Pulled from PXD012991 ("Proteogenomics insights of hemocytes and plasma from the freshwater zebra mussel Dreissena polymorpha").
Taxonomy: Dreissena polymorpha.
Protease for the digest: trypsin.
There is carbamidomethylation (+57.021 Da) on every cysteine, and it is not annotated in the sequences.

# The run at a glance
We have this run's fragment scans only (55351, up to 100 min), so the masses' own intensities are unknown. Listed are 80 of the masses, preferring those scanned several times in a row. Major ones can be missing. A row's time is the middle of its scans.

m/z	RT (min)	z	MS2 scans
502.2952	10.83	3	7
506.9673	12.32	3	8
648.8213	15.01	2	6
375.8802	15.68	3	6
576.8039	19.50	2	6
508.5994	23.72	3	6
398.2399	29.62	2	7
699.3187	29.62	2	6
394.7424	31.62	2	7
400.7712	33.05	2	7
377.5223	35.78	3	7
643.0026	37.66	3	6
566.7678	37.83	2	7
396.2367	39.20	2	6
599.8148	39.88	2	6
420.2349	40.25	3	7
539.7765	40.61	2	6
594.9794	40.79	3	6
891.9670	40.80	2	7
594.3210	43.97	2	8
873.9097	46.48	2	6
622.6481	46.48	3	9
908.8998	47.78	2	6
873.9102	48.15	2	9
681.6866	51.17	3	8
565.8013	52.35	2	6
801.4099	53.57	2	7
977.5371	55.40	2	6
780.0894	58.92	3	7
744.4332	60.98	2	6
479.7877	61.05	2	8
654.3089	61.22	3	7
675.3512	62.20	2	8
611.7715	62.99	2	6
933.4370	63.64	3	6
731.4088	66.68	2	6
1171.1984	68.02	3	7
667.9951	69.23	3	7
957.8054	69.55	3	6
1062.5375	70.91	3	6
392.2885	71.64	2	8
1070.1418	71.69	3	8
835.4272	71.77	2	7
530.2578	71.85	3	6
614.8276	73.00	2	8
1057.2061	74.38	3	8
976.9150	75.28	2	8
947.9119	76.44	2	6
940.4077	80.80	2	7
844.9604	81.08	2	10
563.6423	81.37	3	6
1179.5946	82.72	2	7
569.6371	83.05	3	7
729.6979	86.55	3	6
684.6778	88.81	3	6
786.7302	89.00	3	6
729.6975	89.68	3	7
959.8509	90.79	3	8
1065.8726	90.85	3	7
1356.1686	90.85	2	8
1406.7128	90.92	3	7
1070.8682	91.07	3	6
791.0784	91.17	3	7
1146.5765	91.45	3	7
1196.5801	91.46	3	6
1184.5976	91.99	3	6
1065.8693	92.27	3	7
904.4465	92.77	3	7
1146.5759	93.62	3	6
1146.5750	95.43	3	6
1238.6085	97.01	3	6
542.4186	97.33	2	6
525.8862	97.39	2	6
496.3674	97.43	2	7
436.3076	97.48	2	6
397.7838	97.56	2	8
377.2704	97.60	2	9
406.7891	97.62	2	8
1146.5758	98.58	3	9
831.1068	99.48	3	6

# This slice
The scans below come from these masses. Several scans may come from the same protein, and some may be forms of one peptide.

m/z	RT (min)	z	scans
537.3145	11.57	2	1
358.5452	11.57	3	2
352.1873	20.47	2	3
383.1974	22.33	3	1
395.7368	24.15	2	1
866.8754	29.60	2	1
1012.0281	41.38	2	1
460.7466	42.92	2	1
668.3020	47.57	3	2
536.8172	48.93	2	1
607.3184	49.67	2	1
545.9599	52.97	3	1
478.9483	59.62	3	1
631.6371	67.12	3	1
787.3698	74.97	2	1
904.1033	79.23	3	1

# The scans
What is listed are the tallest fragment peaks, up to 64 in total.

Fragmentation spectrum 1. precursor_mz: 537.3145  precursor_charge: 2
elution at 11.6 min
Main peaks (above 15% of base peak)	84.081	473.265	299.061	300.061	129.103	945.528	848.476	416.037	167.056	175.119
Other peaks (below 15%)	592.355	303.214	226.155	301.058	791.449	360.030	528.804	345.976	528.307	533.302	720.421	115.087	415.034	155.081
Peptide candidates: {"KPGAQAAFKR": "very high"}
Protein: RRM domain-containing protein (DPMN_046168, A0A9D4D5G6)
Fragment assignments:
- 84.081: Imm-K-NH3
- 473.265: y9²⁺
- 945.528: y9
- 848.476: y8
- 175.119: y1
- 592.355: y5
- 303.214: y2
- 226.155: b2
- 791.449: y7
- 528.804: p-NH3²⁺
- 528.307: p-H2O²⁺
- 720.421: y6

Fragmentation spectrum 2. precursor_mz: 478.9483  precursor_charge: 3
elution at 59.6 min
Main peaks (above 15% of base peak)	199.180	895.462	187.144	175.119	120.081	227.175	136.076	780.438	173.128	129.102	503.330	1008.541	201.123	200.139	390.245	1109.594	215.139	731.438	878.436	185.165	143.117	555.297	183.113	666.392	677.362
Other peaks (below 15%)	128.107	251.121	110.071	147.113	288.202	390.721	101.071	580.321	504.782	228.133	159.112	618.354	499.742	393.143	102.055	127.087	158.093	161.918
Peptide candidates: {"LLVTIDNYISKR": "very high"}
Protein: Nuclear cap-binding protein subunit 1 (DPMN_048232, A0A9D4DB79)
Fragment assignments:
- 199.180: a2
- 895.462: y7
- 187.144: internal TI-CO
- 175.119: y1
- 227.175: b2
- 136.076: Imm-Y
- 780.438: y6
- 173.128: internal VT-CO
- 503.330: y4
- 1008.541: y8
- 201.123: internal VT
- 390.245: y3
- 1109.594: y9
- 215.139: internal TI
- 878.436: y7-NH3
- 555.297: y9²⁺
- 183.113: internal VT-H2O
- 666.392: y5
- 390.721: y6²⁺
- 504.782: y8²⁺
- 393.143: internal DNY
- 158.093: y1-NH3

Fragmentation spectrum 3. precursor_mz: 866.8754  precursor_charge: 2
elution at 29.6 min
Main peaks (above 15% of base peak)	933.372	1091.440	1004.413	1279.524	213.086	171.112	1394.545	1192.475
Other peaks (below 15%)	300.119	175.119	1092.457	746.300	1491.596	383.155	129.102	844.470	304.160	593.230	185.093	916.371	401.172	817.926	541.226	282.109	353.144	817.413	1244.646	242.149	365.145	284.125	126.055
Peptide candidates: {"IGAPDSTSAPNECEER": "very high"}
Protein: Sushi domain-containing protein (DPMN_076031, A0A9D3YLJ3)
Fragment assignments:
- 933.372: y7
- 1091.440: y9
- 1004.413: y8
- 1279.524: y11
- 213.086: internal PD
- 171.112: b2
- 1394.545: y12
- 1192.475: y10
- 300.119: internal PDS
- 175.119: y1
- 746.300: y13²⁺
- 1491.596: y13
- 304.160: y2
- 593.230: y4
- 185.093: internal PD-CO
- 282.109: internal PDS-H2O
- 242.149: b3
- 284.125: internal APD

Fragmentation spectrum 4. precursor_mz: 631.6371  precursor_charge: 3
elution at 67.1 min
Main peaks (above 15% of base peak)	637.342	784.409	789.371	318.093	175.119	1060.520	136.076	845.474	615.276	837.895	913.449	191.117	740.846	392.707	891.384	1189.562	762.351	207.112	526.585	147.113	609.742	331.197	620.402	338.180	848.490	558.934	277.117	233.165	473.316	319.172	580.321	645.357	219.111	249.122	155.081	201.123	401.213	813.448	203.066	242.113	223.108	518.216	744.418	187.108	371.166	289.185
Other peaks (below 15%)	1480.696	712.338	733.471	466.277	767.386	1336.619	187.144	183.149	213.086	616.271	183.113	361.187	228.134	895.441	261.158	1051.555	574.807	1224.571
Peptide candidates: {"FAPPGSFEFEFGNKYR": "very high"}
Protein: RRM domain-containing protein (DPMN_046168, A0A9D4D5G6)
Fragment assignments:
- 637.342: y5
- 784.409: y6
- 789.371: y13²⁺
- 175.119: y1
- 1060.520: y8
- 136.076: Imm-Y
- 615.276: internal PPGSFE
- 837.895: y14²⁺
- 913.449: y7
- 191.117: a2
- 740.846: y12²⁺
- 392.707: y6²⁺
- 1189.562: y9
- 526.585: y13³⁺
- 338.180: y2
- 558.934: y14³⁺
- 277.117: internal FE
- 319.172: y5²⁺
- 580.321: y4
- 219.111: b2
- 249.122: internal FE-CO
- 155.081: internal PG
- 242.113: internal PGS
- 1480.696: y12
- 712.338: y11²⁺
- 466.277: y3
- 767.386: y6-NH3
- 1336.619: y10
- 895.441: y7-H2O

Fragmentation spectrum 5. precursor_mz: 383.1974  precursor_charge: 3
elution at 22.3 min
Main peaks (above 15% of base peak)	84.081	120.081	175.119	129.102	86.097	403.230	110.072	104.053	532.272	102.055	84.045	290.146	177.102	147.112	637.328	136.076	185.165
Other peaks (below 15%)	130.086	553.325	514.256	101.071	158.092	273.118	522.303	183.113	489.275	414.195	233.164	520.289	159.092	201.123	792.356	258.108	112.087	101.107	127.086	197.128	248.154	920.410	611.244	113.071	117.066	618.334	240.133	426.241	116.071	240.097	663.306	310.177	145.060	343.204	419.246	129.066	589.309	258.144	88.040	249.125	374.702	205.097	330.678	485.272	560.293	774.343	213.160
Peptide candidates: {"VKQEMELDR": "very high"}
Protein: RRM domain-containing protein (DPMN_046168, A0A9D4D5G6)
Fragment assignments:
- 84.081: Imm-K-NH3
- 175.119: y1
- 86.097: Imm-L/I
- 403.230: y3
- 104.053: Imm-M
- 532.272: y4
- 102.055: Imm-E
- 84.045: Imm-E-H2O
- 290.146: y2
- 101.071: Imm-Q
- 158.092: y1-NH3
- 273.118: y2-NH3
- 792.356: y6
- 112.087: Imm-R-NH3
- 101.107: Imm-K
- 920.410: y7
- 663.306: y5
- 88.040: Imm-D
- 485.272: b4
- 774.343: y6-H2O

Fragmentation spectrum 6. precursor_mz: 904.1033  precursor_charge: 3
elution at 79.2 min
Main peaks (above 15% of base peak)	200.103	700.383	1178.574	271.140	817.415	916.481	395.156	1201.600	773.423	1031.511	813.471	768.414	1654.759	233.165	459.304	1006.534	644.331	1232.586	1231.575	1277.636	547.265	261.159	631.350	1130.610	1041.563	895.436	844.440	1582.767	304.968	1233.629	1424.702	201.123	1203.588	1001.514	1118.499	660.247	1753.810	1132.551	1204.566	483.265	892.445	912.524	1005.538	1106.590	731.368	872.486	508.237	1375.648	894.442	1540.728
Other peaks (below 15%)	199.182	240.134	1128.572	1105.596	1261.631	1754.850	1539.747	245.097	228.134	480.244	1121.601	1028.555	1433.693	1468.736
Peptide candidates: {"AQALSNDGSLVDDFVFDVGEGDVGKR": "very high"}
Protein: L-2-hydroxyglutarate dehydrogenase, mitochondrial (DPMN_087050, A0A9D4KSA3)
Fragment assignments:
- 200.103: b2
- 1178.574: y11
- 271.140: b3
- 817.415: y8
- 916.481: y9
- 1031.511: y10
- 1654.759: y15
- 459.304: y4
- 1277.636: y12
- 631.350: y6
- 1424.702: y13
- 1753.810: y16
- 1539.747: y14

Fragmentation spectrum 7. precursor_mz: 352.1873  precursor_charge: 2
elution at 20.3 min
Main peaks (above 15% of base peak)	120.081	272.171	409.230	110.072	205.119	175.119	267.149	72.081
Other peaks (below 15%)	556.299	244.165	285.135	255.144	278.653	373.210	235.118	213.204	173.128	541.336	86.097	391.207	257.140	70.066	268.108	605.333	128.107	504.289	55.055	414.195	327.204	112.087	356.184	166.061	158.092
Peptide candidates: unassigned

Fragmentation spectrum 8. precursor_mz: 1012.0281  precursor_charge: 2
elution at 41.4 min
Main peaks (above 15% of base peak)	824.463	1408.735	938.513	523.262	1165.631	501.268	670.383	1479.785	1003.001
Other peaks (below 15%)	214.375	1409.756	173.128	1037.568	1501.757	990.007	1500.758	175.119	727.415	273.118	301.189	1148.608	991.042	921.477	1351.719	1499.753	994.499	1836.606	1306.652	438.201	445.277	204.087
Peptide candidates: {"TVSNAAAGSVQVNPGPQGQLK": "very high"}
Protein: RRM domain-containing protein (DPMN_026010, A0A9D4LSF1)
Fragment assignments:
- 824.463: y8
- 1408.735: y14
- 938.513: y9
- 1165.631: y11
- 670.383: y6
- 1479.785: y15
- 173.128: a2
- 1037.568: y10
- 727.415: y7
- 273.118: internal SNA
- 1148.608: y11-NH3
- 921.477: y9-NH3
- 1351.719: y13
- 445.277: y4

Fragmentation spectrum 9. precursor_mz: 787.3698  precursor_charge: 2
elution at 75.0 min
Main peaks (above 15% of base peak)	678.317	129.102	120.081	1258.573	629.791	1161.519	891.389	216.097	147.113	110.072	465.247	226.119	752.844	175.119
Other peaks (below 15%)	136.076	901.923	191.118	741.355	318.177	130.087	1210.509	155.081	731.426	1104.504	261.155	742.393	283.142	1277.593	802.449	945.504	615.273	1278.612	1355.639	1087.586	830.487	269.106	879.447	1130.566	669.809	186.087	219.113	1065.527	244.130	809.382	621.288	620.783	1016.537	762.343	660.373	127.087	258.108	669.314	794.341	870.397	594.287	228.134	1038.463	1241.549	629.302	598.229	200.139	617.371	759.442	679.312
Relative to scan 4, this peptide measures about 319.16 Da lighter. Recurring here: that scan's b2. Shifted by that mass: scan 4's y3 to 147.113 (y1 here), y4 to 261.155 (y2 here), y5 to 318.177 (y3 here), y6 to 465.247 (y4 here), y7 to 594.287 (y5 here).
Peptide candidates: {"FAPPGSFEFEFGNK": "very high"}
Protein: RRM domain-containing protein (DPMN_046168, A0A9D4D5G6)
Fragment assignments:
- 678.317: y12²⁺
- 129.102: y1-H2O
- 120.081: Imm-F
- 1258.573: y11
- 629.791: y11²⁺
- 1161.519: y10
- 147.113: y1
- 465.247: y4
- 191.118: a2
- 741.355: y6
- 318.177: y3
- 130.087: y1-NH3
- 155.081: internal PG
- 1104.504: y9
- 261.155: y2
- 615.273: internal PPGSFE
- 669.809: y12-NH3²⁺
- 219.113: b2
- 244.130: y2-NH3
- 621.288: y11-H2O²⁺ 13C
- 620.783: y11-H2O²⁺
- 127.087: internal PG-CO
- 669.314: y12-H2O²⁺
- 870.397: y7
- 594.287: y5
- 1241.549: y11-NH3

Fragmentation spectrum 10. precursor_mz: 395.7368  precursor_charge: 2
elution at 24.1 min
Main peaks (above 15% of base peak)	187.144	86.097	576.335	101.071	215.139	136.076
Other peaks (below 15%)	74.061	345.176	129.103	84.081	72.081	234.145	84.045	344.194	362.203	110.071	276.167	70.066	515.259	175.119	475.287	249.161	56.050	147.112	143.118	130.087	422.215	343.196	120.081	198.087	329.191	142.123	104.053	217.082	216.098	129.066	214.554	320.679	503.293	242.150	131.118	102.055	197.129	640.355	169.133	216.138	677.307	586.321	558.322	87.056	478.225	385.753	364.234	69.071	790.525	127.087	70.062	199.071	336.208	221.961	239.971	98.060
Peptide candidates: {"TLTIQSK": "high"}
Protein: Pur-alpha (DPMN_006504, A0A9D4MUA2)
Fragment assignments:
- 187.144: a2
- 86.097: Imm-L/I
- 576.335: y5
- 101.071: Imm-Q
- 215.139: b2
- 74.061: a1
- 345.176: y3-NH3
- 129.103: y1-H2O
- 84.081: Imm-K-NH3
- 234.145: y2
- 84.045: Imm-Q-NH3
- 344.194: y3-H2O
- 362.203: y3
- 475.287: y4
- 147.112: y1
- 130.087: y1-NH3
- 343.196: internal TIQ
- 198.087: internal QS-H2O
- 216.098: internal QS
- 242.150: internal IQ
- 197.129: b2-H2O
- 558.322: y5-H2O
- 336.208: y6-H2O²⁺

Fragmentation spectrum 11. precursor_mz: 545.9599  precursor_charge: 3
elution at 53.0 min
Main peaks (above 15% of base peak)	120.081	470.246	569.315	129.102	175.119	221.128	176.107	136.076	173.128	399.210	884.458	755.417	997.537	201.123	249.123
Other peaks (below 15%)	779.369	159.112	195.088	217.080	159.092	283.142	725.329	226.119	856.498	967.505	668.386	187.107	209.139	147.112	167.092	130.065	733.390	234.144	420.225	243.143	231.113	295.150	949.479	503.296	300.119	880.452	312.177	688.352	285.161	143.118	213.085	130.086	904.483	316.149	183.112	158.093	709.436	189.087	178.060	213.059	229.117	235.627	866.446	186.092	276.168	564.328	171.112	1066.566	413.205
Peptide candidates: not identified
Part of the spectrum fits: FTFNKLESVVASHR, 3+, precursor 545.63. Ions: y1 175.119, b2 249.123, y2 312.177, y3 399.210, y4 470.246, y5 569.315, y6 668.386, y7 755.417, b7 880.452, y8 884.458, y9 997.537

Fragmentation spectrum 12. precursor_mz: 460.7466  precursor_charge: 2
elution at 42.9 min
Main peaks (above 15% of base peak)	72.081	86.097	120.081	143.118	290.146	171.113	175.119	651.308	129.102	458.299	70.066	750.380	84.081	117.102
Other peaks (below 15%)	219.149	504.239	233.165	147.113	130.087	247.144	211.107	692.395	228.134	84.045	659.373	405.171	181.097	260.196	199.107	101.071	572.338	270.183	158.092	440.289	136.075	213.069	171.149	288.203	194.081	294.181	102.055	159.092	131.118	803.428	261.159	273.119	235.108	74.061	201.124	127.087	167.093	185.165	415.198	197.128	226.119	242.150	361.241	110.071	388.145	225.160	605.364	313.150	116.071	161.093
Peptide candidates: {"AVVFVDDR": "very high"}
Protein: RRM domain-containing protein (DPMN_046168, A0A9D4D5G6)
Fragment assignments:
- 72.081: Imm-V
- 120.081: Imm-F
- 143.118: a2
- 290.146: y2
- 171.113: b2
- 175.119: y1
- 651.308: y5
- 750.380: y6
- 219.149: internal VF-CO
- 504.239: y4
- 247.144: internal VF
- 405.171: y3
- 270.183: b3
- 158.092: y1-NH3
- 273.119: y2-NH3
- 388.145: y3-NH3

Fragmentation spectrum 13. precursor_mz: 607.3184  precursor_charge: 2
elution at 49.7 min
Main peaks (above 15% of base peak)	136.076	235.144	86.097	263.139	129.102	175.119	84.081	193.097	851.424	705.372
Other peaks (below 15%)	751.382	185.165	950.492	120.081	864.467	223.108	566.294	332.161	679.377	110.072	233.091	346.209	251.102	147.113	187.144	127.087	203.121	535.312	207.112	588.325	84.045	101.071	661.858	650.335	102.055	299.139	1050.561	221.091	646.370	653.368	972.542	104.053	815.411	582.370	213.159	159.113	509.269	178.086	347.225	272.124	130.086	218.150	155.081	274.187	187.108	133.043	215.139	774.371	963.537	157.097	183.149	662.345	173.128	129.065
Peptide candidates: {"YSVLTDTSSLK": "very high"}
Protein: Uncharacterized protein (DPMN_032401, A0A9D4M446)
Fragment assignments:
- 136.076: Imm-Y
- 86.097: Imm-L/I
- 129.102: y1-H2O
- 84.081: Imm-K-NH3
- 751.382: y7
- 864.467: y8
- 223.108: a2
- 332.161: b3-H2O
- 233.091: b2-H2O
- 251.102: b2
- 147.113: y1
- 535.312: y5
- 650.335: y6
- 1050.561: y10
- 347.225: y3
- 130.086: y1-NH3
- 963.537: y9

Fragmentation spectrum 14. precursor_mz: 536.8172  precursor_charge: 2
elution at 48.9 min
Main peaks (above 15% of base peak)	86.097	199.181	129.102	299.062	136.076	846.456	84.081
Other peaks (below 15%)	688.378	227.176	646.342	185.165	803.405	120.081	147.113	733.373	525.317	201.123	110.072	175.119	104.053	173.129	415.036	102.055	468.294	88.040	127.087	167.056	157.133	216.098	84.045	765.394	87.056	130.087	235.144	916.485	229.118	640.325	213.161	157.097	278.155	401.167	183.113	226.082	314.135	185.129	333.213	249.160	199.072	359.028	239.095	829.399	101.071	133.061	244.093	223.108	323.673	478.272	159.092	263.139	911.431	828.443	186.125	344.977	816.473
Peptide candidates: {"LILSPTDSVK": "very high"}
Protein: Uncharacterized protein (DPMN_032401, A0A9D4M446)
Fragment assignments:
- 86.097: Imm-L/I
- 199.181: a2
- 129.102: y1-H2O
- 846.456: y8
- 84.081: Imm-K-NH3
- 227.176: b2
- 646.342: y6
- 147.113: y1
- 733.373: y7
- 88.040: Imm-D
- 130.087: y1-NH3
- 401.167: internal SPTD
- 314.135: internal PTD
- 333.213: y3
- 323.673: y6²⁺
- 828.443: y8-H2O

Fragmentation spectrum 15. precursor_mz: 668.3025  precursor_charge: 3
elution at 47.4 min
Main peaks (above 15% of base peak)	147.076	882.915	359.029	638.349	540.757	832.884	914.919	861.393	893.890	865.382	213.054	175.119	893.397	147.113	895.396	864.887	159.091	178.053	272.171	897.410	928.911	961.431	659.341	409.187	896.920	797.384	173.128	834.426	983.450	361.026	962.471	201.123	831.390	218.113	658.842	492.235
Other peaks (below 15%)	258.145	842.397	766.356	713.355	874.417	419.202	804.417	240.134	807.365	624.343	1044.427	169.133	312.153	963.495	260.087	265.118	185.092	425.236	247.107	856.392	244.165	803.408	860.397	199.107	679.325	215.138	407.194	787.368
Peptide candidates: {"FRDM[Oxidation]LSEFTERGQDGAQ": "very high"}
Protein: Pur-alpha (DPMN_006504, A0A9D4MUA2)
Fragment assignments:
- 147.076: y1
- 865.382: b14²⁺ 13C
- 893.397: b15²⁺
- 895.396: b7
- 864.887: b14²⁺
- 928.911: b16²⁺
- 961.431: y9
- 218.113: y2
- 766.356: b6
- 419.202: b3
- 807.365: b13²⁺
- 679.325: b5

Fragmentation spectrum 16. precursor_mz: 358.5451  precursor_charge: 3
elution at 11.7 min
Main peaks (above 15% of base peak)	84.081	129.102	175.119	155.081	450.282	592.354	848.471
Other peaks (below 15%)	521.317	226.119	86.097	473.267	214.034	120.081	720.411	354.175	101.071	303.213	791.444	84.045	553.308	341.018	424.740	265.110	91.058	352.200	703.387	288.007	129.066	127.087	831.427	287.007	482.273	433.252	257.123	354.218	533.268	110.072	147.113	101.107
Same neutral mass as scan 1, at another charge and at about the same time. Recurring here: that scan's y1, y2, y5, y6, y7, y8 and y9²⁺.
Peptide candidates: {"KPGAQAAFKR": "very high"}
Protein: RRM domain-containing protein (DPMN_046168, A0A9D4D5G6)
Fragment assignments:
- 84.081: Imm-K-NH3
- 175.119: y1
- 450.282: y3
- 592.354: y5
- 848.471: y8
- 521.317: y4
- 226.119: internal PGA
- 473.267: y9²⁺
- 120.081: Imm-F
- 720.411: y6
- 354.175: internal PGAQ
- 101.071: Imm-Q
- 303.213: y2
- 791.444: y7
- 84.045: Imm-Q-NH3
- 553.308: b6
- 424.740: y8²⁺
- 352.200: y6-NH3²⁺
- 703.387: y6-NH3
- 482.273: b5
- 433.252: y3-NH3
- 257.123: internal GAQ
- 354.218: b4
- 101.107: a1

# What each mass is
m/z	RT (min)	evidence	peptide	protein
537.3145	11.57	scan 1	KPGAQAAFKR	RRM domain-containing protein (A0A9D4D5G6)
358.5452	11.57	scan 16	KPGAQAAFKR	RRM domain-containing protein (A0A9D4D5G6)
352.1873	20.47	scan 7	not assigned	-
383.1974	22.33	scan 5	VKQEMELDR	RRM domain-containing protein (A0A9D4D5G6)
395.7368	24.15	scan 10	TLTIQSK	Pur-alpha (A0A9D4MUA2)
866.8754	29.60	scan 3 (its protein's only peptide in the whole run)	IGAPDSTSAPNECEER	Sushi domain-containing protein (A0A9D3YLJ3) (rests on one peptide)
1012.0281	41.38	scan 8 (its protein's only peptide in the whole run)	TVSNAAAGSVQVNPGPQGQLK	RRM domain-containing protein (A0A9D4LSF1) (rests on one peptide)
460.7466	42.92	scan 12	AVVFVDDR	RRM domain-containing protein (A0A9D4D5G6)
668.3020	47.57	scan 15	FRDM[Oxidation]LSEFTERGQDGAQ	Pur-alpha (A0A9D4MUA2)
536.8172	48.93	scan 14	LILSPTDSVK	Uncharacterized protein (A0A9D4M446)
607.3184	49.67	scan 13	YSVLTDTSSLK	Uncharacterized protein (A0A9D4M446)
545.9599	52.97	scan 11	not assigned	-
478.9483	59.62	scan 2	LLVTIDNYISKR	Nuclear cap-binding protein subunit 1 (A0A9D4DB79)
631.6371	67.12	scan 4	FAPPGSFEFEFGNKYR	RRM domain-containing protein (A0A9D4D5G6)
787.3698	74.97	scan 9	FAPPGSFEFEFGNK	RRM domain-containing protein (A0A9D4D5G6)
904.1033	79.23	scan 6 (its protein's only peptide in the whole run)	AQALSNDGSLVDDFVFDVGEGDVGKR	L-2-hydroxyglutarate dehydrogenase, mitochondrial (A0A9D4KSA3) (rests on one peptide)

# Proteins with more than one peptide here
- Scans 1, 4, 5, 9, 12 and 16: 5 peptides of RRM domain-containing protein (DPMN_046168, A0A9D4D5G6). These scans cover residues 224-231, 245-254, 304-319 and 332-340 of its 547 residues.
- Scans 10 and 15: 2 peptides of Pur-alpha (DPMN_006504, A0A9D4MUA2). These scans cover residues 37-43 and 231-247 of its 247 residues.
- Scans 13 and 14: 2 peptides of Uncharacterized protein (DPMN_032401, A0A9D4M446). These scans cover residues 267-277 and 416-425 of its 519 residues.